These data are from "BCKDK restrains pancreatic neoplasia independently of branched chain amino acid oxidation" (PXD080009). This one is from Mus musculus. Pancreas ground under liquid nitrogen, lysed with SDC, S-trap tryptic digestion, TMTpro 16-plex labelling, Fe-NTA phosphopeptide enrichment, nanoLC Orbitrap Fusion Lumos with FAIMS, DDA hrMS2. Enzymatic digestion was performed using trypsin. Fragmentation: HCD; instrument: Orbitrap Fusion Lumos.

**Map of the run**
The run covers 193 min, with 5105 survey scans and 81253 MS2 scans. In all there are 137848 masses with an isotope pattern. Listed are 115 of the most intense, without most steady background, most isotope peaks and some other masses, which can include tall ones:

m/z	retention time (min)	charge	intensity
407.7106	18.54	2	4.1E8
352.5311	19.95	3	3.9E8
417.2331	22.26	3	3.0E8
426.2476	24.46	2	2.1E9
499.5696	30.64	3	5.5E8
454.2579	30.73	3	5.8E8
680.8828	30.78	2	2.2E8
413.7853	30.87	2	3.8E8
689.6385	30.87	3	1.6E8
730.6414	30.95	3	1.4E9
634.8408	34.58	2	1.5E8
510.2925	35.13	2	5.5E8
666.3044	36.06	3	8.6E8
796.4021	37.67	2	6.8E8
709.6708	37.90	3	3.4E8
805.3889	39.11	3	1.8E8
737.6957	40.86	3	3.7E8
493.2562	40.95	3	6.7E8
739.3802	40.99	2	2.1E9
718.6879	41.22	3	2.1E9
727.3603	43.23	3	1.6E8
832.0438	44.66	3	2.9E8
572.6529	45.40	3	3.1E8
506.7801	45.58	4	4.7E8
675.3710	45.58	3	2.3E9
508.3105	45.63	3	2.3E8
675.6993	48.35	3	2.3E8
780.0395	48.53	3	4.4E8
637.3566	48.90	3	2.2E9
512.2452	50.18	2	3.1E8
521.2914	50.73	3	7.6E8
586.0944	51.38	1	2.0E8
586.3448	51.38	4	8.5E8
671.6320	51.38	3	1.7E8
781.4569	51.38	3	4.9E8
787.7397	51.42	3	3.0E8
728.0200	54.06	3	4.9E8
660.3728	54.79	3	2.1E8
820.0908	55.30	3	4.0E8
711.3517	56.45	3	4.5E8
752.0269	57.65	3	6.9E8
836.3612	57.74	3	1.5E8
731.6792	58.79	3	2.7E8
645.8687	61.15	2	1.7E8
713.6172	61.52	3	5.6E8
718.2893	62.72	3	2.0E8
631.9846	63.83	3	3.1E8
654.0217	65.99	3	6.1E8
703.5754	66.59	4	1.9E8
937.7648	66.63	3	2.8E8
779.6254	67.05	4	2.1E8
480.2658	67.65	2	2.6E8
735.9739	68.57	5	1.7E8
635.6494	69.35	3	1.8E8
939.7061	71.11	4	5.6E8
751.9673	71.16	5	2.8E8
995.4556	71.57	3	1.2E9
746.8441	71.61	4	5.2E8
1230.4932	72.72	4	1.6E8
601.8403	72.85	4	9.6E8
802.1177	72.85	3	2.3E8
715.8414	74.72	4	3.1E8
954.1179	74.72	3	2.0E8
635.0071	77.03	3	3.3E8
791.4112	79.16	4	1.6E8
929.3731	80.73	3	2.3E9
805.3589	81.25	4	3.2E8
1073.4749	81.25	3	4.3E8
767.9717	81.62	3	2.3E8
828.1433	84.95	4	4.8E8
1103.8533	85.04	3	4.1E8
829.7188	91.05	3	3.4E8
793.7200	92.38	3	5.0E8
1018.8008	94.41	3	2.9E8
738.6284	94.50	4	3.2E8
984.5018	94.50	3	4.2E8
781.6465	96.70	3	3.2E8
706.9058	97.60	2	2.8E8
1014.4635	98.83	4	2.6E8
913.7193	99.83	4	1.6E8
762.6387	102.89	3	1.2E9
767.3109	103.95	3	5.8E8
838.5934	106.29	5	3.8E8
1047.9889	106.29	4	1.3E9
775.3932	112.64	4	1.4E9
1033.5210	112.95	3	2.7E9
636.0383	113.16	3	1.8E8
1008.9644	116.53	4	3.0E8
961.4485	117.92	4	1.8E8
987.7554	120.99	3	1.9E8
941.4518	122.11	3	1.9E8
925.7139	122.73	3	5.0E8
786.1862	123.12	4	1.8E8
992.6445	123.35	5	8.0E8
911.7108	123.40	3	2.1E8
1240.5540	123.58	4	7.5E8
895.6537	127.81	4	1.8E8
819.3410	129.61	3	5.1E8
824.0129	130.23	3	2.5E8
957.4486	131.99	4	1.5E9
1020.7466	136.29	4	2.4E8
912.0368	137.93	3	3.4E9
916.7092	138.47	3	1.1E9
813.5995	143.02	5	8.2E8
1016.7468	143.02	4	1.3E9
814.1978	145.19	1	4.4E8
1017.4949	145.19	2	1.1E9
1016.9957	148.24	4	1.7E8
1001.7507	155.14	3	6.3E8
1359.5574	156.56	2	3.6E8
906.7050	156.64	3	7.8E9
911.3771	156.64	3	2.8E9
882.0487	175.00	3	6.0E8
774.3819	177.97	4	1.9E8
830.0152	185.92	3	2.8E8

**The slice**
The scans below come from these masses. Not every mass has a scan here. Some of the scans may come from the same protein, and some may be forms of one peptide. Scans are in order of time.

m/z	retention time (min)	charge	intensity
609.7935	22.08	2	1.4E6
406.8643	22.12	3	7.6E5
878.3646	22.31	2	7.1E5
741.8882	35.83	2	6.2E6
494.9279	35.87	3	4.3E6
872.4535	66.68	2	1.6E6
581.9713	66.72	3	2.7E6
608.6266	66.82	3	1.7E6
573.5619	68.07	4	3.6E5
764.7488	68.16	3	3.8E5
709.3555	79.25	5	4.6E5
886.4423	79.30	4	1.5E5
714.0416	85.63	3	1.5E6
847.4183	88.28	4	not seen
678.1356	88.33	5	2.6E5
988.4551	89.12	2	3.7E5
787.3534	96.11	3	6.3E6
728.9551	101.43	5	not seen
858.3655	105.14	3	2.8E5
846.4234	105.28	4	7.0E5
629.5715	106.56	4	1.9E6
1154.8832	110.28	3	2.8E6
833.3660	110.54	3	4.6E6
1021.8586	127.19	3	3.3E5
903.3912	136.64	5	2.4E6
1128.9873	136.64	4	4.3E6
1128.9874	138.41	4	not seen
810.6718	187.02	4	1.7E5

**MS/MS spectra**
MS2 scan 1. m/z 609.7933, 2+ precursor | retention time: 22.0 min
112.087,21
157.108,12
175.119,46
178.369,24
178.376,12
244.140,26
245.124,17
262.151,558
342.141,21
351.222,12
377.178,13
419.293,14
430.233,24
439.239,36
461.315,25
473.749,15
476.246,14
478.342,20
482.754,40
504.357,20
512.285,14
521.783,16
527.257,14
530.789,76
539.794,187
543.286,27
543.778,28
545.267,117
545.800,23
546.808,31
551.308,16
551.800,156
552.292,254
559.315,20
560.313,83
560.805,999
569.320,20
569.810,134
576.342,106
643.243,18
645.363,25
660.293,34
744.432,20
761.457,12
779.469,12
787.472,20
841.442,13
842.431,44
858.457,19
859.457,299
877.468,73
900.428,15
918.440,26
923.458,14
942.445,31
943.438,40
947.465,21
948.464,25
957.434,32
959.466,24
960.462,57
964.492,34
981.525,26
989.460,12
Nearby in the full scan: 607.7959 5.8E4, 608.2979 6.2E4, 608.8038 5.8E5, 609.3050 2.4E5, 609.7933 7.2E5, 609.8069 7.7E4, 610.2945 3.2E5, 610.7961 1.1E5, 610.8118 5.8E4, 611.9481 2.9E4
Identified fragments:
175.119	y1 +R
262.151	y2 +S
377.178	y3 +D
476.246	y4 +V
643.243	y5 +S(ph)
461.315	b1 +(tmtpro)-R
576.342	b2 +D
957.434	b5 +S(ph)VD
157.108	y1-H2O
244.140	y2-H2O
245.124	y2-NH3
545.267	y5-H3PO4
660.293	y6-H3PO4
559.315	b2-NH3
645.363	b3-H3PO4
744.432	b4-H3PO4
859.457	b5-H3PO4
430.233	b5-H3PO4 2+
473.749	b6-H3PO4 2+
560.805	precursor-H3PO4 2+
112.087	Imm-R-NH3
Possible identities:
- (tmtpro)-RDS(ph)VDSR (near certain)
Source protein: Transcription elongation factor A protein 3 (Tcea3, P23881)

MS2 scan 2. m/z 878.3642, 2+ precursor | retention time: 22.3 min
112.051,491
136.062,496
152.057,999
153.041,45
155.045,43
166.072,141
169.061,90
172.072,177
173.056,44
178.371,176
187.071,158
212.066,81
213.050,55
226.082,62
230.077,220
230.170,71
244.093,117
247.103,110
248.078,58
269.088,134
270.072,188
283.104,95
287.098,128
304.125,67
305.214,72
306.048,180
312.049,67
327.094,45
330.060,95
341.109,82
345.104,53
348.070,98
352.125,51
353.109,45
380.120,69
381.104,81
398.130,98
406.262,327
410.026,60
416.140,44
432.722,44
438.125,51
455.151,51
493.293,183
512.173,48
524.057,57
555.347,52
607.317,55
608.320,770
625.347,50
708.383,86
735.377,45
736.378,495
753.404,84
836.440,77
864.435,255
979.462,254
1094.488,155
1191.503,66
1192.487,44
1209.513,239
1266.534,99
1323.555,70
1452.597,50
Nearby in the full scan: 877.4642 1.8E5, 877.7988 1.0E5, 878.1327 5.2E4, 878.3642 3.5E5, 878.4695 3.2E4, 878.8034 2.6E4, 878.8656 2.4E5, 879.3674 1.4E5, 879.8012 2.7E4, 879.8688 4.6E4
Identified fragments:
247.103	y2 +NN
304.125	y3 +G
406.262	b1 +(tmtpro)-T
493.293	b2 +S
608.320	b3 +D
736.378	b4 +Q
864.435	b5 +Q
979.462	b6 +D
1094.488	b7 +D
1209.513	b8 +D
1266.534	b9 +G
1323.555	b10 +G
1452.597	b11 +E
230.077	y2-NH3
287.098	y3-NH3
416.140	y4-NH3
1191.503	b8-H2O
1192.487	b8-NH3
708.383	a4
836.440	a5
226.082	internal GGE-H2O
244.093	internal GGE
345.104	internal DDGG
305.214	tag ion
Possible identities:
- (tmtpro)-TSDQQDDDGGEGNN (near certain)
Source protein: 14-3-3 protein gamma (Ywhag, P61982)

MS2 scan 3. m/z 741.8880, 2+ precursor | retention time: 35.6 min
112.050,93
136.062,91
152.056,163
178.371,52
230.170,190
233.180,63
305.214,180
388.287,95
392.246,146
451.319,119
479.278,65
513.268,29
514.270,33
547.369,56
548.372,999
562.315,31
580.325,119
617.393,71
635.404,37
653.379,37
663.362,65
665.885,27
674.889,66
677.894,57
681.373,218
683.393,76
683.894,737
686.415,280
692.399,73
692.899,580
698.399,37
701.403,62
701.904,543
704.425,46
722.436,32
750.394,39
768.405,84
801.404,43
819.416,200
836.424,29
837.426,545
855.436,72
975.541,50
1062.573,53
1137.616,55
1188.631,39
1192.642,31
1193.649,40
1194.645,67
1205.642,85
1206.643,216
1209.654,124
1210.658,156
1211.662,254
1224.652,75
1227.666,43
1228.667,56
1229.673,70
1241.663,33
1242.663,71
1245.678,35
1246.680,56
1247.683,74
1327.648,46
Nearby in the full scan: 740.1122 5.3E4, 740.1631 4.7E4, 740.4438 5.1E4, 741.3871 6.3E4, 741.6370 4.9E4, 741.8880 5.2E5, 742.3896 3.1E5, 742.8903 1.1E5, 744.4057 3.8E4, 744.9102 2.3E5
Identified fragments:
451.319	y1 +K(tmtpro)
548.372	y2 +P
392.246	b1 +(tmtpro)-S
479.278	b2 +S
580.325	b3 +T
681.373	b4 +T
768.405	b5 +S
617.393	y3-H3PO4
704.425	y4-H3PO4
562.315	b3-H2O
663.362	b4-H2O
750.394	b5-H2O
837.426	b6-H3PO4
653.379	a4
692.899	precursor-H3PO4 2+
305.214	tag ion
Possible identities:
- (tmtpro)-SSTTSS(ph)PK(tmtpro) (very likely)
Source protein: Transcription elongation factor A protein 3 (Tcea3, P23881)

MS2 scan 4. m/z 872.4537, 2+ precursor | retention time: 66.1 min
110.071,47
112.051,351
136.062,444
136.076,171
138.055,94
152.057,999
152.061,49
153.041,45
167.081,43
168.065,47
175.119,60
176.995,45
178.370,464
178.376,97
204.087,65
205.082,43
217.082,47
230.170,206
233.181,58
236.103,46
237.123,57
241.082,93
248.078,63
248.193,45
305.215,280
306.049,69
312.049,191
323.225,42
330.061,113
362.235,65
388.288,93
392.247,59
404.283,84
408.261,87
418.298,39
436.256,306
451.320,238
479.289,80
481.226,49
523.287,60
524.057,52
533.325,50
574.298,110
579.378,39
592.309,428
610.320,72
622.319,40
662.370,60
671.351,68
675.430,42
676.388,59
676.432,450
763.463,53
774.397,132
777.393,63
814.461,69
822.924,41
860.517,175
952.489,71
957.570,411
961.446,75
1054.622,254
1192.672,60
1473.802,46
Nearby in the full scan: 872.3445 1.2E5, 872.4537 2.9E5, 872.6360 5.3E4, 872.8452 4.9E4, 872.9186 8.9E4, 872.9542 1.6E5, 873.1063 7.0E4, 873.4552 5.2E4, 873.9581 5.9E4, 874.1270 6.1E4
Identified fragments:
451.320	y1 +K(tmtpro)
579.378	y2 +Q
676.432	y3 +P
763.463	y4 +S
860.517	y5 +P
957.570	y6 +P
479.289	y6 2+
1054.622	y7 +P
436.256	b1 +(tmtpro)-M
523.287	b2 +S
592.309	b3-H3PO4
408.261	a1
305.215	tag ion
Possible identities:
- (tmtpro)-MSS(ph)PPPSPQK(tmtpro) (near certain)
Source protein: Fibronectin type-III domain-containing protein 3A (Fndc3a, Q8BX90)

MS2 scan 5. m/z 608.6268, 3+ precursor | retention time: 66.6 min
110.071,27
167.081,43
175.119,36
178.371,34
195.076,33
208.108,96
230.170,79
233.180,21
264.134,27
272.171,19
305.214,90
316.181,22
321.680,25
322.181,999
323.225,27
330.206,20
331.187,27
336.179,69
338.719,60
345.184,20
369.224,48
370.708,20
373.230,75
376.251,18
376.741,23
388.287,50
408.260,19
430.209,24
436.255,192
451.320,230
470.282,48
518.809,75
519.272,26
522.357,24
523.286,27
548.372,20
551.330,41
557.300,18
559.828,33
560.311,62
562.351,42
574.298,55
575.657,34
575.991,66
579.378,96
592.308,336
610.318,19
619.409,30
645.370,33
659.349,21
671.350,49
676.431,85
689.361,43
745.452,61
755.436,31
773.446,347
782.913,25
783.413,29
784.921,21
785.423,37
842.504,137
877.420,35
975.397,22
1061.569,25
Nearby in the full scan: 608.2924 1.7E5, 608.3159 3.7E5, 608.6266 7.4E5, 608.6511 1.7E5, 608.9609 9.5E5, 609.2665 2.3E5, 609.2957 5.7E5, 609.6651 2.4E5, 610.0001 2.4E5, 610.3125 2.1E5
Compared with scan 4, this peptide measures about 79.97 Da heavier. Shared peaks include scan 4's b1, b2, y1, y2 and y3. Moved by the same mass, divided by the ion's charge: that scan's y6 2+ to 519.272.
Identified fragments:
451.320	y1 +K(tmtpro)
579.378	y2 +Q
676.431	y3 +P
338.719	y3 2+
519.272	y6 2+ +PPS(ph)
436.255	b1 +(tmtpro)-M
523.286	b2 +S
562.351	y2-NH3
330.206	y3-NH3 2+
745.452	y4-H3PO4
373.230	y4-H3PO4 2+
842.504	y5-H3PO4
470.282	y6-H3PO4 2+
518.809	y7-H3PO4 2+
592.308	b3-H3PO4
689.361	b4-H3PO4
408.260	a1
305.214	tag ion
Possible identities:
- (tmtpro)-MSS(ph)PPPS(ph)PQK(tmtpro) (near certain)
Source protein: Fibronectin type-III domain-containing protein 3A (Fndc3a, Q8BX90)

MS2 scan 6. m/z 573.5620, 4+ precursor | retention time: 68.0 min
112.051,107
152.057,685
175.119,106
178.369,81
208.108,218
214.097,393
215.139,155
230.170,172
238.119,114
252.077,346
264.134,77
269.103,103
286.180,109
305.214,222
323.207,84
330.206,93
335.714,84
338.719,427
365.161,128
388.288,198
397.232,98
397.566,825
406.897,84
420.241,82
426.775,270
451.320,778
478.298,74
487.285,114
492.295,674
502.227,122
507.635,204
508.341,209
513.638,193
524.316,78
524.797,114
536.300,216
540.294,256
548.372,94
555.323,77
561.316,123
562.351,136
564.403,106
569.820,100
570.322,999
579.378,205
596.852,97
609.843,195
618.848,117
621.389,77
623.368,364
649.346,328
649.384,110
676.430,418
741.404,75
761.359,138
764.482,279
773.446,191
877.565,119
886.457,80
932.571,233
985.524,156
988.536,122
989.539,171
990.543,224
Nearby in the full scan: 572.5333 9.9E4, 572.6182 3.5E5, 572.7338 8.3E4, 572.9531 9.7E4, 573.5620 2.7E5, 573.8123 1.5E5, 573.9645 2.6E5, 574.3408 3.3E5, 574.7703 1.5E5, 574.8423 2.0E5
Relative to scan 5, this peptide measures about 467.36 Da heavier. The peaks in common include scan 5's y1, y2, y3 and y3 2+.
Identified fragments:
451.320	y1 +K(tmtpro)
579.378	y2 +Q
676.430	y3 +P
338.719	y3 2+
420.241	b1 +(tmtpro)-D
426.775	b2 2+ +K(tmtpro)
492.295	b3 2+ +M
562.351	y2-NH3
330.206	y3-NH3 2+
570.322	b5-H3PO4 2+
618.848	b6-H3PO4 2+
305.214	tag ion
Possible identities:
- (tmtpro)-DK(tmtpro)MSS(ph)PPPSPQK(tmtpro) (likely)
- (tmtpro)-DK(tmtpro)MS(ph)SPPPSPQK(tmtpro) (long shot)
Source protein: Fibronectin type-III domain-containing protein 3A (Fndc3a, Q8BX90)

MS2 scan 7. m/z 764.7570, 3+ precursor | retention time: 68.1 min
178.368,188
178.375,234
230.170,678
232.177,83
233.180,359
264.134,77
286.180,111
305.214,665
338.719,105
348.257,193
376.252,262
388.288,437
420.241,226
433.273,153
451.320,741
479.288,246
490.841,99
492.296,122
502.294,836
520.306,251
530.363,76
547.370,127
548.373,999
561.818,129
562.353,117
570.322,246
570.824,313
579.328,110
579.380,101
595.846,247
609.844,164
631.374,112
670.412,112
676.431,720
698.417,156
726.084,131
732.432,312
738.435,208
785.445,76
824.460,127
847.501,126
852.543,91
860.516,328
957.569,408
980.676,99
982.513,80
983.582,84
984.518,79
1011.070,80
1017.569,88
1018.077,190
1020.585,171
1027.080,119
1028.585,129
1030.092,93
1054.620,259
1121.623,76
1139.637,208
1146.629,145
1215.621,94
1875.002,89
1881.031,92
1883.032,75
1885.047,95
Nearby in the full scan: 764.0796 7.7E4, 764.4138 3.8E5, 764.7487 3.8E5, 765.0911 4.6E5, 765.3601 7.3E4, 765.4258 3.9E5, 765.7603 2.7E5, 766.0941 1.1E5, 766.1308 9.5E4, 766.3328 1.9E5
Identified fragments:
451.320	y1 +K(tmtpro)
579.380	y2 +Q
676.431	y3 +P
338.719	y3 2+
860.516	y5 +PS
957.569	y6 +P
479.288	y6 2+
1054.620	y7 +P
420.241	b1 +(tmtpro)-D
852.543	b2 +K(tmtpro)
983.582	b3 +M
492.296	b3 2+
562.353	y2-NH3
1139.637	b5-H3PO4
570.322	b5-H3PO4 2+
305.214	tag ion
570.824	b5-H3PO4 2+ M+1
Possible identities:
- (tmtpro)-DK(tmtpro)MSS(ph)PPPSPQK(tmtpro) selected as M+1 (likely)
- (tmtpro)-DK(tmtpro)MS(ph)SPPPSPQK(tmtpro) selected as M+1 (long shot)
Source protein: Fibronectin type-III domain-containing protein 3A (Fndc3a, Q8BX90)

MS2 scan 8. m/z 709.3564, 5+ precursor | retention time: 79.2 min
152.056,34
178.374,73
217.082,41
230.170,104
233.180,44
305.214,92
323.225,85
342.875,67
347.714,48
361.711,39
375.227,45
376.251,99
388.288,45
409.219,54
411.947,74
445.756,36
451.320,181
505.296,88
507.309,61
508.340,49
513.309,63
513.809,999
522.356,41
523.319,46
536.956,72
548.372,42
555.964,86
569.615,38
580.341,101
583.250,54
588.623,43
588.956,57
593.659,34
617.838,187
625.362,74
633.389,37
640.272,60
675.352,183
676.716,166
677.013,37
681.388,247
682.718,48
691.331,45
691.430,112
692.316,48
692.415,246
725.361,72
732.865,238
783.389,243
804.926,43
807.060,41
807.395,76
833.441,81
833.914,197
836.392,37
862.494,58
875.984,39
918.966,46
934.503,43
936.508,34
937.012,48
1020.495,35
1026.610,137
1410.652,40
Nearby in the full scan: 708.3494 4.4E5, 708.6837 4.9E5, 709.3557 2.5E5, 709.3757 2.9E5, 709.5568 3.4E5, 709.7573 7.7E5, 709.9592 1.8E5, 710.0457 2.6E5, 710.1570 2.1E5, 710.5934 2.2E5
Identified fragments:
451.320	y1 +K(tmtpro)
508.340	y2 +G
862.494	y5 +PQE
617.838	y8 2+ +SER
675.352	y9 2+ +D
732.865	y10 2+ +D
783.389	y11 2+ +T
833.914	y12 2+ +T
918.966	y14 2+ +GL
807.060	y19 3+
569.615	b12 3+
588.623	b13 3+ +G
1026.610	b7-H3PO4
513.809	b7-H3PO4 2+
804.926	b12-H3PO4 2+
833.441	b13-H3PO4 2+
217.082	internal TD
583.250	internal PPWSD
640.272	internal PPWSDG
305.214	tag ion
588.956	b13 3+ M+1
807.395	y19 3+ M+1
Possible identities:
- (tmtpro)-RAPTRGT(ph)PPWSDGLTTDDSERPQEGK(tmtpro) (very likely)
Source protein: Rab-like protein 6 (Rabl6, Q5U3K5)

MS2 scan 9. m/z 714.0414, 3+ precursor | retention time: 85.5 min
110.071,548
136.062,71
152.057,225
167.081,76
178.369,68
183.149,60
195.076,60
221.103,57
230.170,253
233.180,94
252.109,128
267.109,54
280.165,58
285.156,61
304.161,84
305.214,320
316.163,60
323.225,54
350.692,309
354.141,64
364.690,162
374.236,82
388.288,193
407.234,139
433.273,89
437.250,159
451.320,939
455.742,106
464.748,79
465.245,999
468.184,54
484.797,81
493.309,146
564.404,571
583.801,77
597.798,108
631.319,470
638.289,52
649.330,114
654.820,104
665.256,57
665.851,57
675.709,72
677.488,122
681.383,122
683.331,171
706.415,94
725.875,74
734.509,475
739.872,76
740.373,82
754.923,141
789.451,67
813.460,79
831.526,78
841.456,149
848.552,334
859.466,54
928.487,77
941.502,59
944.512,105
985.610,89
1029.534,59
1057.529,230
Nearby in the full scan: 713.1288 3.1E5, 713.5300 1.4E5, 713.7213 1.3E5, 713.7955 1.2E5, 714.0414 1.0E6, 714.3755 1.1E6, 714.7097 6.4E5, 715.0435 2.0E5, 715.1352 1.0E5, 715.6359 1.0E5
Identified fragments:
451.320	y1 +K(tmtpro)
564.404	y2 +I
677.488	y3 +L
734.509	y4 +G
848.552	y5 +N
985.610	y6 +H
493.309	y6 2+
706.415	y10 2+
465.245	b1 +(tmtpro)-C(cam)
831.526	y5-NH3
484.797	y6-NH3 2+
789.451	y12-H3PO4 2+
631.319	b3-H3PO4
841.456	b5-H3PO4
928.487	b6-H3PO4
1057.529	b7-H3PO4
597.798	b8-H3PO4 2+
654.820	b9-H3PO4 2+
683.331	b10-H3PO4 2+
739.872	b11-H3PO4 2+
437.250	a1
681.383	precursor-H3PO4 3+
252.109	internal HN
267.109	internal EH
285.156	internal NGL
354.141	internal SEH
468.184	internal SEHN
110.071	Imm-H
305.214	tag ion
740.373	b11-H3PO4 2+ M+1
Possible identities:
- (tmtpro)-C(cam)PS(ph)PISEHNGLIK(tmtpro) (near certain)
Source protein: Fibronectin type-III domain-containing protein 3A (Fndc3a, Q8BX90)

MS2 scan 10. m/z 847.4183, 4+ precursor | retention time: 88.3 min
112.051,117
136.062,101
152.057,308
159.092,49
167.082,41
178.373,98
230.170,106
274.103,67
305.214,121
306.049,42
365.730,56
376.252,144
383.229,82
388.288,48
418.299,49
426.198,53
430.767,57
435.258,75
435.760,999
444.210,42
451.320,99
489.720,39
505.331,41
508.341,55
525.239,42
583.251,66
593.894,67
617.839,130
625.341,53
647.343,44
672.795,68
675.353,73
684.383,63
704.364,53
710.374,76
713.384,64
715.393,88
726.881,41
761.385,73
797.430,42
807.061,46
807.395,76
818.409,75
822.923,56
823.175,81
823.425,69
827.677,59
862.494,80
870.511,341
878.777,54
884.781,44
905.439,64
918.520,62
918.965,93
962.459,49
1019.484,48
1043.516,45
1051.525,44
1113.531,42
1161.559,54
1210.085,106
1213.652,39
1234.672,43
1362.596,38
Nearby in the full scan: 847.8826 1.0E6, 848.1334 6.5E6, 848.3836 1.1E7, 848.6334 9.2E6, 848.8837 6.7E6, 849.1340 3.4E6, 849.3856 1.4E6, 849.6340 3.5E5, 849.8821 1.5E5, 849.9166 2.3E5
Compared with scan 8, the neutral mass is about 156.10 Da lighter. Recurring here: scan 8's y1, y2, y5, y8 2+, y9 2+, y14 2+ and y19 3+.
Identified fragments:
451.320	y1 +K(tmtpro)
508.341	y2 +G
383.229	y4 2+ +QE
862.494	y5 +P
1234.672	y8 +SER
617.839	y8 2+
675.353	y9 2+ +D
918.965	y14 2+
1161.559	y18 2+
1210.085	y19 2+ +P
807.061	y19 3+
376.252	b1 +(tmtpro)-A
365.730	b4 2+ +PTR
1019.484	b16 2+
870.511	b6-H3PO4
435.760	b6-H3PO4 2+
726.881	b11-H3PO4 2+
822.923	precursor-H3PO4 4+
583.251	internal PPWSD
159.092	Imm-W
305.214	tag ion
807.395	y19 3+ M+1
823.175	precursor-H3PO4 4+ M+1
823.425	precursor-H3PO4 4+ M+2
Possible identities:
- (tmtpro)-APTRGT(ph)PPWSDGLTTDDSERPQEGK(tmtpro) (very likely)
Source protein: Rab-like protein 6 (Rabl6, Q5U3K5)

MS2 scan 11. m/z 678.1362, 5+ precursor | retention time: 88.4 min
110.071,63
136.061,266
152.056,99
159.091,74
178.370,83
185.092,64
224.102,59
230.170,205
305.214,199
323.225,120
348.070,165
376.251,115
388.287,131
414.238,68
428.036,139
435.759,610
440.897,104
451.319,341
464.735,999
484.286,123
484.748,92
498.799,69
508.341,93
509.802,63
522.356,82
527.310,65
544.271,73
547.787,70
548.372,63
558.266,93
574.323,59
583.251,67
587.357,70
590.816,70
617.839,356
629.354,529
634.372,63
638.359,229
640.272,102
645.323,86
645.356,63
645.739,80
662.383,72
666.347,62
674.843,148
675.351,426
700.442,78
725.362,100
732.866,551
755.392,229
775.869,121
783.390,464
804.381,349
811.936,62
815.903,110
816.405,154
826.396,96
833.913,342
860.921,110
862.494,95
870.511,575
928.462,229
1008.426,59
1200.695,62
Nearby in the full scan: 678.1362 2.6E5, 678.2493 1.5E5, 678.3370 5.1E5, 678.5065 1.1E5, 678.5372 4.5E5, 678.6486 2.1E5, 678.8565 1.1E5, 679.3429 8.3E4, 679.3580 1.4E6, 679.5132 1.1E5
Same neutral mass as scan 10, at another charge and at about the same time. Shared peaks include that scan's b1, y1, y2, y5, y8 2+ and y9 2+.
Identified fragments:
451.319	y1 +K(tmtpro)
508.341	y2 +G
862.494	y5 +PQE
509.802	y6 2+ +R
574.323	y7 2+ +E
617.839	y8 2+ +S
675.351	y9 2+ +D
732.866	y10 2+ +D
783.390	y11 2+ +T
833.913	y12 2+ +T
376.251	b1 +(tmtpro)-A
484.748	b6 2+
674.843	b9 2+ +PPW
775.869	b11 2+ +SD
804.381	b12 2+ +G
860.921	b13 2+ +L
666.347	y9-H2O 2+
870.511	b6-H3PO4
435.759	b6-H3PO4 2+
484.286	b7-H3PO4 2+
755.392	b12-H3PO4 2+
811.936	b13-H3PO4 2+
583.251	internal PPWSD
640.272	internal PPWSDG
159.091	Imm-W
305.214	tag ion
Possible identities:
- (tmtpro)-APTRGT(ph)PPWSDGLTTDDSERPQEGK(tmtpro) (likely)
- (tmtpro)-APT(ph)RGTPPWSDGLTTDDSERPQEGK(tmtpro) (long shot)
Source protein: Rab-like protein 6 (Rabl6, Q5U3K5)

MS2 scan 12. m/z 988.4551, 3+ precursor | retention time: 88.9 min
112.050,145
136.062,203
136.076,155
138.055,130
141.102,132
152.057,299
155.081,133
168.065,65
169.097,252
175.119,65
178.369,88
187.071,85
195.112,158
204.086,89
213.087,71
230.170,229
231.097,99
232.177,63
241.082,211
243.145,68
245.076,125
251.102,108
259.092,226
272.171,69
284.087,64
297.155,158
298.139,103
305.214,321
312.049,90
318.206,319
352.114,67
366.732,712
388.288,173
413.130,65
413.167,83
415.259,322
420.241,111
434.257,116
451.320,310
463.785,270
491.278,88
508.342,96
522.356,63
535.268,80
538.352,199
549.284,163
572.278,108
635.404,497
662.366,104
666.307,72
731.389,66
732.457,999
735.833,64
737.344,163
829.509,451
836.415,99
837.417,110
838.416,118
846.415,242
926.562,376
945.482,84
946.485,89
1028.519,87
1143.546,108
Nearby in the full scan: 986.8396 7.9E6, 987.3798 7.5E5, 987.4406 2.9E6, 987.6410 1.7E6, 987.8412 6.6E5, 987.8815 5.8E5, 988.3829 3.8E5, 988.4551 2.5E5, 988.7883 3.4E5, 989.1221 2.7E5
Identified fragments:
451.320	y1 +K(tmtpro)
538.352	y2 +S
635.404	y3 +P
318.206	y3 2+
732.457	y4 +P
366.732	y4 2+
829.509	y5 +P
415.259	y5 2+
926.562	y6 +P
463.785	y6 2+
434.257	b1 +(tmtpro)-E
549.284	b2 +D
662.366	b3 +L
731.389	b4-H3PO4
846.415	b5-H3PO4
945.482	b6-H3PO4
141.102	internal PA-CO
155.081	internal GP
169.097	internal PA
195.112	internal PP
245.076	internal DE
297.155	internal PAQ
305.214	tag ion
946.485	b6-H3PO4 M+1
Possible identities:
- (tmtpro)-EDLS(ph)DVT(ph)DEDTGPAQPPPPSK(tmtpro) (toss-up)
- (tmtpro)-EDLS(ph)DVTDEDT(ph)GPAQPPPPSK(tmtpro) (long shot)
Source protein: Rab-like protein 6 (Rabl6, Q5U3K5)

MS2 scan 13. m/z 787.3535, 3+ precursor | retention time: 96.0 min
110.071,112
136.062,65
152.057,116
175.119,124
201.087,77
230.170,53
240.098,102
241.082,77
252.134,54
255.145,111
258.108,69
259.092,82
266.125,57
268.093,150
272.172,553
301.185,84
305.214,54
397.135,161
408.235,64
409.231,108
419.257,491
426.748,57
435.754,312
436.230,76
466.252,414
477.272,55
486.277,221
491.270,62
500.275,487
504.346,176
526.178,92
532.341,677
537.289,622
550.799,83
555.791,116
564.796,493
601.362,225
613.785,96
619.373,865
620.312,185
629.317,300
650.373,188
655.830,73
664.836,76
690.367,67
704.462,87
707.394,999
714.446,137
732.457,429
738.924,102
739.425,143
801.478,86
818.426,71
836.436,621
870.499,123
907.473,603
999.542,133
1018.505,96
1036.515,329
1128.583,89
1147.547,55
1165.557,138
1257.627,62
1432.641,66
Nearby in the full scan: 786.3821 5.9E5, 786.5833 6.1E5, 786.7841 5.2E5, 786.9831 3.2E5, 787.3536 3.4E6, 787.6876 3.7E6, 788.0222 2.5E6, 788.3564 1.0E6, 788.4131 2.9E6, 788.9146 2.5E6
Identified fragments:
175.119	y1 +R
272.172	y2 +P
409.231	y3 +H
466.252	y4 +G
537.289	y5 +A
650.373	y6 +L
707.394	y7 +G
836.436	y8 +E
907.473	y9 +A
1036.515	y10 +E
1165.557	y11 +E
419.257	b1 +(tmtpro)-N
532.341	b2 +I
619.373	b3 +S
732.457	b4 +L
255.145	y2-NH3
690.367	y7-NH3
818.426	y8-H2O
1018.505	y10-H2O
1147.547	y11-H2O
601.362	b3-H2O
714.446	b4-H2O
801.478	b5-H3PO4
504.346	a2
704.462	a4
201.087	internal EA
240.098	internal AEG-H2O
241.082	internal EE-H2O
258.108	internal AEG
259.092	internal EE
266.125	internal AGH
110.071	Imm-H
305.214	tag ion
Possible identities:
- (tmtpro)-NISLS(ph)S(ph)EEEAEGLAGHPR (near certain)
Source protein: Rab-like protein 6 (Rabl6, Q5U3K5)

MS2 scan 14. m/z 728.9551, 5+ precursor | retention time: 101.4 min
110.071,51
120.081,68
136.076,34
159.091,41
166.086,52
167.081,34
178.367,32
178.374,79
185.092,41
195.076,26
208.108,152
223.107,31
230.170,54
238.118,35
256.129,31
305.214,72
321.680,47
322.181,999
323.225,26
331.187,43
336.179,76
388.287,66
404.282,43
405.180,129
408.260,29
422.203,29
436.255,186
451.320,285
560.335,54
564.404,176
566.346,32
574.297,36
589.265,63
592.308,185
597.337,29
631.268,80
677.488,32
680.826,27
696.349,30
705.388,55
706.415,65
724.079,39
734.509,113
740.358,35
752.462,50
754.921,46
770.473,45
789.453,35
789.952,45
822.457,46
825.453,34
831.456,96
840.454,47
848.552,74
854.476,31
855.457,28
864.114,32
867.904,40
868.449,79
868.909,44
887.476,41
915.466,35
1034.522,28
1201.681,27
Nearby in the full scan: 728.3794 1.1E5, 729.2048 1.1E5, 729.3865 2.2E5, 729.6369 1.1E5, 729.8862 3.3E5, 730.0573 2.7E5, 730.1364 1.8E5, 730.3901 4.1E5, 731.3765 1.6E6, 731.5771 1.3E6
Relative to scan 9, this peptide measures about 1500.64 Da heavier. Recurring here: that scan's y1, y2, y3, y4, y5 and y10 2+.
Identified fragments:
451.320	y1 +K(tmtpro)
564.404	y2 +I
677.488	y3 +L
734.509	y4 +G
848.552	y5 +N
1201.681	y8 +SEH
706.415	y10 2+ +PI
436.255	b1 +(tmtpro)-M
789.453	y12-H3PO4 2+
592.308	b3-H3PO4
408.260	a1
110.071	Imm-H
305.214	tag ion
789.952	y12-H3PO4 2+ M+1
Possible identities:
- (tmtpro)-MSS(ph)PPPS(ph)PQK(tmtpro)C(cam)PS(ph)PISEHNGLIK(tmtpro) (likely)
- (tmtpro)-MS(ph)SPPPS(ph)PQK(tmtpro)C(cam)PS(ph)PISEHNGLIK(tmtpro) (long shot)
Source protein: Fibronectin type-III domain-containing protein 3A (Fndc3a, Q8BX90)

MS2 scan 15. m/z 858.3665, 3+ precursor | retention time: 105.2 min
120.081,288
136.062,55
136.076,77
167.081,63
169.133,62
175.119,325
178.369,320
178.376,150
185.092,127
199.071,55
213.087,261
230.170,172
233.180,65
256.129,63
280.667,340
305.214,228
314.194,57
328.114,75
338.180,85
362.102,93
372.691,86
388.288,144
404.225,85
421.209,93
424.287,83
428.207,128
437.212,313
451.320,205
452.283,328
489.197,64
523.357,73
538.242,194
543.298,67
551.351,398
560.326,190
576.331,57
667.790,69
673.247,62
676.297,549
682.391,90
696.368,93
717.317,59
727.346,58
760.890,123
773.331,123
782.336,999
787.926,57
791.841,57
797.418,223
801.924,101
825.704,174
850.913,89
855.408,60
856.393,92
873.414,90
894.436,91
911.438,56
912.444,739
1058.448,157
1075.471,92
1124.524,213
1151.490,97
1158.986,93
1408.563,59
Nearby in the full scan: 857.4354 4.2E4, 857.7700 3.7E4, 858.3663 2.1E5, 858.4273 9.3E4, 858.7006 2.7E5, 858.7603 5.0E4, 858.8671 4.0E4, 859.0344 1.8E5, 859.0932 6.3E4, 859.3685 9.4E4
Identified fragments:
175.119	y1 +R
560.326	y4 +TQR
280.667	y4 2+
338.180	y5 2+ +D
452.283	b1 +(tmtpro)-F
551.351	b2 +V
682.391	b3 +M
797.418	b4 +D
912.444	b5 +D
1124.524	b7 +PD
314.194	y2-NH3
543.298	y4-NH3
372.691	y6-H3PO4 2+
873.414	y7-H3PO4
437.212	y7-H3PO4 2+
1075.471	y9-H3PO4
538.242	y9-H3PO4 2+
676.297	y11-H3PO4 2+
782.336	y13-H3PO4 2+
894.436	b5-H2O
424.287	a1
523.357	a2
825.704	precursor-H3PO4 3+
185.092	internal DP-CO
213.087	internal DP
328.114	internal DDP
362.102	internal MDD
489.197	internal PDFE
120.081	Imm-F
305.214	tag ion
Possible identities:
- (tmtpro)-FVMDDPDFESDES(ph)DTQRR (near certain)
Source protein: Rab-like protein 6 (Rabl6, Q5U3K5)

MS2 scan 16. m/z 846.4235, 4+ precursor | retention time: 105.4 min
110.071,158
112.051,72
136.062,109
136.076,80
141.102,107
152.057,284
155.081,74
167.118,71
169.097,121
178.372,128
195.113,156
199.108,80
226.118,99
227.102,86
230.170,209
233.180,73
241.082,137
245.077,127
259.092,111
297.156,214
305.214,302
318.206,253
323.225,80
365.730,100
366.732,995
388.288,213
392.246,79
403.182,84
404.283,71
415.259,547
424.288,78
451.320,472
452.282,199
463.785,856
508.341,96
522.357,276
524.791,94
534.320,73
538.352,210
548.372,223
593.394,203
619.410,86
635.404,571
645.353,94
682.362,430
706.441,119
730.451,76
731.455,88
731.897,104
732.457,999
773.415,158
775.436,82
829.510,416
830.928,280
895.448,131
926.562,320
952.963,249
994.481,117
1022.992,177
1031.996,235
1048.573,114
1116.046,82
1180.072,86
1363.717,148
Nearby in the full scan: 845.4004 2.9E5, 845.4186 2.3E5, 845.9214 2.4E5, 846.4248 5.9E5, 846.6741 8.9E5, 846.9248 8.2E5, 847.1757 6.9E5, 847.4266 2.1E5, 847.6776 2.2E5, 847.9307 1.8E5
Identified fragments:
451.320	y1 +K(tmtpro)
538.352	y2 +S
635.404	y3 +P
318.206	y3 2+
732.457	y4 +P
366.732	y4 2+
829.510	y5 +P
415.259	y5 2+
926.562	y6 +P
463.785	y6 2+
452.282	b1 +(tmtpro)-F
1048.573	b6
524.791	b6 2+
1363.717	b9 +LSD
682.362	b9 2+
731.897	b10 2+ +V
773.415	b11-H3PO4 2+
830.928	b12-H3PO4 2+
895.448	b13-H3PO4 2+
952.963	b14-H3PO4 2+
1031.996	b16-H3PO4 2+
1116.046	b18-H3PO4 2+
1180.072	b19-H3PO4 2+
424.288	a1
141.102	internal PA-CO
155.081	internal GP
167.118	internal PP-CO
169.097	internal PA
195.113	internal PP
226.118	internal QP
245.077	internal ED
297.156	internal PAQ
305.214	tag ion
Possible identities:
- (tmtpro)-FPVREDLSDVT(ph)DEDTGPAQPPPPSK(tmtpro) (near certain)
Source protein: Rab-like protein 6 (Rabl6, Q5U3K5)

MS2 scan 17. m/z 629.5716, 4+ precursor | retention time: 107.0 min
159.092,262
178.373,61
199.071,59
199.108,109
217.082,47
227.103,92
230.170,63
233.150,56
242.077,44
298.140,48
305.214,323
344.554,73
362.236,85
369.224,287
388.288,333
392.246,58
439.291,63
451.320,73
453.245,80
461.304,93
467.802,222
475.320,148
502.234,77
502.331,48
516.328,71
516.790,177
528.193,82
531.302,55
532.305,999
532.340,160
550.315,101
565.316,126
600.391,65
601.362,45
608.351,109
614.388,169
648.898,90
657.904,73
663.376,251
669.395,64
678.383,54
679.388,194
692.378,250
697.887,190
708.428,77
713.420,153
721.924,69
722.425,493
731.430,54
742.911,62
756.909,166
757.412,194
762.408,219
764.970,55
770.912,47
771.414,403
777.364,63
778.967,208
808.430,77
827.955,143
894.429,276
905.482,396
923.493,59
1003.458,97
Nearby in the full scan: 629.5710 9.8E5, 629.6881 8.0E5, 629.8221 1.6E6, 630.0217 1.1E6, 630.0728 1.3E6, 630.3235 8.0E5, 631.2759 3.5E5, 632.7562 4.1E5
Identified fragments:
369.224	y3 +PPR
777.364	y7
1003.458	y9 +PE
502.234	y9 2+
362.236	b1 +(tmtpro)-G
475.320	b2 +L
532.340	b3 +G
692.378	b4 +C(cam)
894.429	b6 +SD
756.909	b8 2+ +WK(tmtpro)
905.482	b11 2+ +PEA
608.351	y6-H3PO4
679.388	y7-H3PO4
808.430	y8-H3PO4
453.245	y9-H3PO4 2+
669.395	y10-H3PO4 2+
298.140	internal PEA
159.092	Imm-W
305.214	tag ion
757.412	b8 2+ M+1
Possible identities:
- (tmtpro)-GLGC(cam)SDWK(tmtpro)PEAGLS(ph)PPR (near certain)
Source protein: Transcription elongation factor A protein 3 (Tcea3, P23881)

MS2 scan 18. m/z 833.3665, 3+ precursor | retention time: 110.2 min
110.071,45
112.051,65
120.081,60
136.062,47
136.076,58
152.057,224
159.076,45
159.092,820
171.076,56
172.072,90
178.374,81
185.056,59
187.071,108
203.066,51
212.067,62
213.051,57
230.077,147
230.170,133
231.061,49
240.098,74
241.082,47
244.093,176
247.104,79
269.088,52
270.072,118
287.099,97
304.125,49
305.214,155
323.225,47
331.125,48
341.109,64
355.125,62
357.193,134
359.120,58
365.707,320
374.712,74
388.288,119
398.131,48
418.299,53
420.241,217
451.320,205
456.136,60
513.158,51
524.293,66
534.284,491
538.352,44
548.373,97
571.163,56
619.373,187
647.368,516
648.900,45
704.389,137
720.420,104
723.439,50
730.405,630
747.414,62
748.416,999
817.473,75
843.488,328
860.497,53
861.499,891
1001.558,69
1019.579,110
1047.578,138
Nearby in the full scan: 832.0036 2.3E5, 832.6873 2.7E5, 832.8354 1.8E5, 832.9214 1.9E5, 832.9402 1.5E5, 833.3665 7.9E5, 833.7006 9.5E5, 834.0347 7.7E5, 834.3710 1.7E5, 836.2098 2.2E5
Identified fragments:
247.104	y2 +NN
304.125	y3 +G
420.241	b1 +(tmtpro)-D
534.284	b2 +N
647.368	b3 +L
748.416	b4 +T
861.499	b5 +L
1047.578	b6 +W
230.077	y2-NH3
287.099	y3-NH3
730.405	b4-H2O
843.488	b5-H2O
619.373	a3
720.420	a4
1019.579	a6
159.076	internal GE-CO
172.072	internal GN
185.056	internal SD-H2O
187.071	internal GE
203.066	internal SD
231.061	internal DD
244.093	internal DQ
331.125	internal SDQ
359.120	internal QDD
159.092	Imm-W
305.214	tag ion
Possible identities:
- (tmtpro)-DNLTLWTSDQQDDDGGEGNN (very likely)
Source protein: 14-3-3 protein gamma (Ywhag, P61982)

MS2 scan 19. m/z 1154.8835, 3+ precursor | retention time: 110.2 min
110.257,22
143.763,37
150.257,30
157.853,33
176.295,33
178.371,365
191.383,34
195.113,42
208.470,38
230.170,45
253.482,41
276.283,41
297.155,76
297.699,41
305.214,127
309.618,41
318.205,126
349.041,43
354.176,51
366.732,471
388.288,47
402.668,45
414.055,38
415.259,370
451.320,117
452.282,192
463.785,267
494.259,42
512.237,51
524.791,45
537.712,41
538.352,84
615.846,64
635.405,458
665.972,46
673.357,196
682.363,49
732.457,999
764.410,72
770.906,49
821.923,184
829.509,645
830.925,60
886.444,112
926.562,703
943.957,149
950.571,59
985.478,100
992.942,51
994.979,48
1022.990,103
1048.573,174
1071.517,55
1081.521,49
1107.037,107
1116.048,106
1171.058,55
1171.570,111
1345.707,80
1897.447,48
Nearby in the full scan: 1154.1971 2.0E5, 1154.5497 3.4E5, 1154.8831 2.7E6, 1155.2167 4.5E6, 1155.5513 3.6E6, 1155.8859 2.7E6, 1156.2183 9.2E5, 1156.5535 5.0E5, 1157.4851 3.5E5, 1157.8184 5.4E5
Compared with scan 16, the neutral mass is about 79.96 Da heavier. The peaks in common include that scan's y3, y3 2+, y4, y4 2+, y5, y5 2+, y6 and y6 2+.
Identified fragments:
451.320	y1 +K(tmtpro)
538.352	y2 +S
635.405	y3 +P
318.205	y3 2+
732.457	y4 +P
366.732	y4 2+
829.509	y5 +P
415.259	y5 2+
926.562	y6 +P
463.785	y6 2+
452.282	b1 +(tmtpro)-F
1048.573	b6
524.791	b6 2+
615.846	b8-H3PO4 2+
1345.707	b9-H3PO4
673.357	b9-H3PO4 2+
830.925	b12-H3PO4 2+
992.942	b14-H2O 2+
195.113	internal PP
297.155	internal PAQ
354.176	internal GPAQ
305.214	tag ion
Possible identities:
- (tmtpro)-FPVREDLS(ph)DVTDEDT(ph)GPAQPPPPSK(tmtpro) (toss-up)
- (tmtpro)-FPVREDLS(ph)DVT(ph)DEDTGPAQPPPPSK(tmtpro) (long shot)
Source protein: Rab-like protein 6 (Rabl6, Q5U3K5)

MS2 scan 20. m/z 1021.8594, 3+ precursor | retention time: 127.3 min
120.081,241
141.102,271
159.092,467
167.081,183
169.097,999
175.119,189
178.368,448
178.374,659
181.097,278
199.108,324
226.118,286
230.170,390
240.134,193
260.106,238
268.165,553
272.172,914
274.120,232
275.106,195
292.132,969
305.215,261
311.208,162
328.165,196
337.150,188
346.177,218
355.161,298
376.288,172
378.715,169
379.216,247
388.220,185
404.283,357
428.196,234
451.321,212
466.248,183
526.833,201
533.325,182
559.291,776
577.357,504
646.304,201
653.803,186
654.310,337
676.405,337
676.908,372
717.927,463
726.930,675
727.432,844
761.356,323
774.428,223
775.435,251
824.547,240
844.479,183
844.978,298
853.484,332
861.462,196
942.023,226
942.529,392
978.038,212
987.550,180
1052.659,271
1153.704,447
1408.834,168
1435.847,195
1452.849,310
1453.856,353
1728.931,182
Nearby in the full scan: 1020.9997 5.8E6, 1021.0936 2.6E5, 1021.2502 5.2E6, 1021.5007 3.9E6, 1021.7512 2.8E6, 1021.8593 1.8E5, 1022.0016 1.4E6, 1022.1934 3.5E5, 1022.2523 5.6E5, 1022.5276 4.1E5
Identified fragments:
292.132	y2 +C(cam)L
559.291	y5 +PAV
824.547	b2 +(tmtpro)-SK(tmtpro)
1052.659	b4 +VE
526.833	b4 2+
1153.704	b5 +T
577.357	b5 2+
676.405	b7 2+ +PT
1452.849	b8 +T
726.930	b8 2+
274.120	y2-H2O
717.927	b8-H2O 2+
853.484	b11-H3PO4 2+
240.134	internal APA
268.165	internal PAV
328.165	internal PTF-H2O
346.177	internal PTF
428.196	internal PAVC(cam)
120.081	Imm-F
305.215	tag ion
676.908	b7 2+ M+1
727.432	b8 2+ M+1
1453.856	b8 M+1
Possible identities:
- (tmtpro)-SK(tmtpro)VETPTTPSS(ph)PSTPTFAPAVC(cam)L (likely)
- (tmtpro)-SK(tmtpro)VETPTTPS(ph)SPSTPTFAPAVC(cam)L (long shot)
Source protein: Transcription elongation factor A protein 3 (Tcea3, P23881), if the peptide is right

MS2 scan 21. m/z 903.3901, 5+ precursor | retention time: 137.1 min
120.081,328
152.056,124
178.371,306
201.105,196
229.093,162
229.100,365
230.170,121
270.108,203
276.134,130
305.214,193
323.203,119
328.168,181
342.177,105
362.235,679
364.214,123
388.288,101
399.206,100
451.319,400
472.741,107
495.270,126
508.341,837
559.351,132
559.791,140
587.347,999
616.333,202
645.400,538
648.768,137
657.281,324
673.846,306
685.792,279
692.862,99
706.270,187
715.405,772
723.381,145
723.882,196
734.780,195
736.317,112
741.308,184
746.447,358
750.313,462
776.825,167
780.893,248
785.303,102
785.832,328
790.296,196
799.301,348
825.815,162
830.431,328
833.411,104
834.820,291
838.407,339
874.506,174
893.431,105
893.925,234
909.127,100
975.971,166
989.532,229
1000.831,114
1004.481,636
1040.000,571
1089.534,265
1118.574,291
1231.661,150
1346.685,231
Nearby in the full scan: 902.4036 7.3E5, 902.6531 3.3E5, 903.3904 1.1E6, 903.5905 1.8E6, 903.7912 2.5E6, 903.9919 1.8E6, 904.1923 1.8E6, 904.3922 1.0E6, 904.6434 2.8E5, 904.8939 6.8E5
Identified fragments:
451.319	y1 +K(tmtpro)
508.341	y2 +G
645.400	y3 +H
323.203	y3 2+
746.447	y4 +T
874.506	y5 +Q
989.532	y6 +D
495.270	y6 2+
1118.574	y7 +E
559.791	y7 2+
1231.661	y8 +I
616.333	y8 2+
1346.685	y9 +D
673.846	y9 2+
723.381	y10 2+ +V
780.893	y11 2+ +D
838.407	y12 2+ +D
975.971	y14 2+ +FQ
1004.481	y15 2+ +G
1040.000	y16 2+ +A
1089.534	y17 2+ +V
362.235	b1 +(tmtpro)-G
587.347	b3 +PQ
715.405	b4 +Q
830.431	b5 +D
893.431	y13-H2O 2+
893.925	y13-NH3 2+
559.351	a3
201.105	internal PM-CO
229.093	internal GGN
229.100	internal PM
276.134	internal FQ
328.168	internal PMV
342.177	internal LGGN
399.206	internal PMVA
120.081	Imm-F
305.214	tag ion
723.882	y10 2+ M+1
Possible identities:
- (tmtpro)-GPQQDS(ph)DS(ph)DDGEALGGNPMVAGFQDDVDIEDQTHGK(tmtpro) (near certain)
Source protein: Rab-like protein 6 (Rabl6, Q5U3K5)

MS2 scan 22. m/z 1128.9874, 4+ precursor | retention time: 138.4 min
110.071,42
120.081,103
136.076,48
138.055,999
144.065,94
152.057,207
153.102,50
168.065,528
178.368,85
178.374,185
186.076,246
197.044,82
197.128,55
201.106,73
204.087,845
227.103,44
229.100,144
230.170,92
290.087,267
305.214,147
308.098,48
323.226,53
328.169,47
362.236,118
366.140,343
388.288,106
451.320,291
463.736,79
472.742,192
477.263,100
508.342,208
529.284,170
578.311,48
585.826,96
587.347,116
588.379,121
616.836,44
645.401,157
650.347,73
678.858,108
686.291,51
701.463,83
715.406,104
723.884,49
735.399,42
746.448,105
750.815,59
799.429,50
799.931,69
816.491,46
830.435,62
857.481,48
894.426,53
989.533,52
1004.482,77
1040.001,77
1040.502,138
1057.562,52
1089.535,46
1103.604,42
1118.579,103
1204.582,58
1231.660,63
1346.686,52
Same neutral mass as scan 21, at another charge. The peaks in common include that scan's y4, y6, y7, y8, y9, y15 2+, y16 2+ and y17 2+.
Identified fragments:
451.320	y1 +K(tmtpro)
508.342	y2 +G
645.401	y3 +H
746.448	y4 +T
989.533	y6 +DQ
1118.579	y7 +E
1231.660	y8 +I
1346.686	y9 +D
1004.482	y15 2+
1040.001	y16 2+ +A
1089.535	y17 2+ +V
362.236	b1 +(tmtpro)-G
587.347	b3 +PQ
715.406	b4 +Q
830.435	b5 +D
857.481	y5-NH3
328.169	internal PMV
110.071	Imm-H
120.081	Imm-F
305.214	tag ion
1040.502	y16 2+ M+1
Possible identities:
- (tmtpro)-GPQQDS(ph)DS(ph)DDGEALGGNPMVAGFQDDVDIEDQTHGK(tmtpro) (very likely)
Source protein: Rab-like protein 6 (Rabl6, Q5U3K5)

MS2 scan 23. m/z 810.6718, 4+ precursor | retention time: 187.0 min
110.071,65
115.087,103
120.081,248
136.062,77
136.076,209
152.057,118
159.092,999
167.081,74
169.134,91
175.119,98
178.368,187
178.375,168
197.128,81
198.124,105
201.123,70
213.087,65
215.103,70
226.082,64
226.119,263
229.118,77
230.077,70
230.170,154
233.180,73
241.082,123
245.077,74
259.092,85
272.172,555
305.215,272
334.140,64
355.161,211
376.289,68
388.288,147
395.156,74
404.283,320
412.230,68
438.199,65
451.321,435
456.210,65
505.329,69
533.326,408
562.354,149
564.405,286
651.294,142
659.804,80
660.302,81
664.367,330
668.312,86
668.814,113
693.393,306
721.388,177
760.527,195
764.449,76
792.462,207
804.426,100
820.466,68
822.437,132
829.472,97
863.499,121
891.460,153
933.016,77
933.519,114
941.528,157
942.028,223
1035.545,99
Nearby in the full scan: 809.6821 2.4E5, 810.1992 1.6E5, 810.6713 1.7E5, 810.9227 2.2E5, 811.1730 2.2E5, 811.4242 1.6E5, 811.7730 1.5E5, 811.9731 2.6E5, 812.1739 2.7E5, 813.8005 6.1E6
Identified fragments:
451.321	y1 +K(tmtpro)
564.405	y2 +I
760.527	y4 +PV
505.329	b2 +(tmtpro)-TV
562.354	b3 +G
693.393	b4 +M
792.462	b5 +V
863.499	b6 +A
1035.545	b8 +GD
334.140	internal FAD
120.081	Imm-F
136.076	Imm-Y
305.215	tag ion
Possible identities:
- (tmtpro)-TVGMVAGDEESYEVFADLFDPVIK(tmtpro) (very likely)
Source protein: Creatine kinase S-type, mitochondrial (Ckmt2, Q6P8J7)

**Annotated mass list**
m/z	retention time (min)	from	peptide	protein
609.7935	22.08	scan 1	(tmtpro)-RDS(ph)VDSR	Tcea3
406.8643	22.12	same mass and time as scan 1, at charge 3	(tmtpro)-RDS(ph)VDSR	Tcea3
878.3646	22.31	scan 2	(tmtpro)-TSDQQDDDGGEGNN	Ywhag
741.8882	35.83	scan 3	(tmtpro)-SSTTSS(ph)PK(tmtpro)	Tcea3
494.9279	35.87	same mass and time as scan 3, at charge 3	(tmtpro)-SSTTSS(ph)PK(tmtpro)	Tcea3
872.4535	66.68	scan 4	(tmtpro)-MSS(ph)PPPSPQK(tmtpro)	Fndc3a
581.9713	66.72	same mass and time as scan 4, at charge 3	(tmtpro)-MSS(ph)PPPSPQK(tmtpro)	Fndc3a
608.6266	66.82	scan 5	(tmtpro)-MSS(ph)PPPS(ph)PQK(tmtpro)	Fndc3a
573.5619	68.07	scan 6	(tmtpro)-DK(tmtpro)MSS(ph)PPPSPQK(tmtpro) (site uncertain)	Fndc3a
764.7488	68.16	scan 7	(tmtpro)-DK(tmtpro)MSS(ph)PPPSPQK(tmtpro) selected as M+1 (site uncertain)	Fndc3a
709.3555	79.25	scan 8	(tmtpro)-RAPTRGT(ph)PPWSDGLTTDDSERPQEGK(tmtpro)	Rabl6
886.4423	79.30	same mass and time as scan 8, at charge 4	(tmtpro)-RAPTRGT(ph)PPWSDGLTTDDSERPQEGK(tmtpro)	Rabl6
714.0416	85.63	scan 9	(tmtpro)-C(cam)PS(ph)PISEHNGLIK(tmtpro)	Fndc3a
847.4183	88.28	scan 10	(tmtpro)-APTRGT(ph)PPWSDGLTTDDSERPQEGK(tmtpro)	Rabl6
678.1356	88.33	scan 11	(tmtpro)-APTRGT(ph)PPWSDGLTTDDSERPQEGK(tmtpro) (site uncertain)	Rabl6
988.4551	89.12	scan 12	(tmtpro)-EDLS(ph)DVT(ph)DEDTGPAQPPPPSK(tmtpro) (site uncertain)	Rabl6
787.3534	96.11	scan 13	(tmtpro)-NISLS(ph)S(ph)EEEAEGLAGHPR	Rabl6
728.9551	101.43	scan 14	(tmtpro)-MSS(ph)PPPS(ph)PQK(tmtpro)C(cam)PS(ph)PISEHNGLIK(tmtpro) (site uncertain)	Fndc3a
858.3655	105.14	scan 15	(tmtpro)-FVMDDPDFESDES(ph)DTQRR	Rabl6
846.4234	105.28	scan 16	(tmtpro)-FPVREDLSDVT(ph)DEDTGPAQPPPPSK(tmtpro)	Rabl6
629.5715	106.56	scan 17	(tmtpro)-GLGC(cam)SDWK(tmtpro)PEAGLS(ph)PPR	Tcea3
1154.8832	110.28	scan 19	(tmtpro)-FPVREDLS(ph)DVTDEDT(ph)GPAQPPPPSK(tmtpro) (site uncertain)	Rabl6
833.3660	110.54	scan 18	(tmtpro)-DNLTLWTSDQQDDDGGEGNN	Ywhag
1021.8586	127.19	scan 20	(tmtpro)-SK(tmtpro)VETPTTPSS(ph)PSTPTFAPAVC(cam)L (uncertain)	Tcea3, if the peptide is right
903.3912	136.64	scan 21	(tmtpro)-GPQQDS(ph)DS(ph)DDGEALGGNPMVAGFQDDVDIEDQTHGK(tmtpro)	Rabl6
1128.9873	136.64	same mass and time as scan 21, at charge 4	(tmtpro)-GPQQDS(ph)DS(ph)DDGEALGGNPMVAGFQDDVDIEDQTHGK(tmtpro)	Rabl6
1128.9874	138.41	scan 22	(tmtpro)-GPQQDS(ph)DS(ph)DDGEALGGNPMVAGFQDDVDIEDQTHGK(tmtpro)	Rabl6
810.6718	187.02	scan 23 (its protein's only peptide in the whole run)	(tmtpro)-TVGMVAGDEESYEVFADLFDPVIK(tmtpro)	Ckmt2 (rests on one peptide)

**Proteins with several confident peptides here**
- Scans 1, 3 and 17: 3 peptides of Transcription elongation factor A protein 3 (Tcea3, P23881). These scans cover residues 100-116 and 127-141 of its 347 residues. Scan 20 may belong here too.
- Scans 2 and 18: 2 peptides of 14-3-3 protein gamma (Ywhag, P61982). These scans cover residues 228-247 of its 247 residues.
- Scans 4, 5, 6, 7, 9 and 14: 4 peptides of Fibronectin type-III domain-containing protein 3A (Fndc3a, Q8BX90). These scans cover residues 199-223 of its 1198 residues.
- Scans 8, 10, 11, 12, 13, 15, 16, 19, 21 and 22: 7 peptides of Rab-like protein 6 (Rabl6, Q5U3K5). These scans cover residues 431-466, 478-495, 520-545, 566-583 and 587-611 of its 725 residues.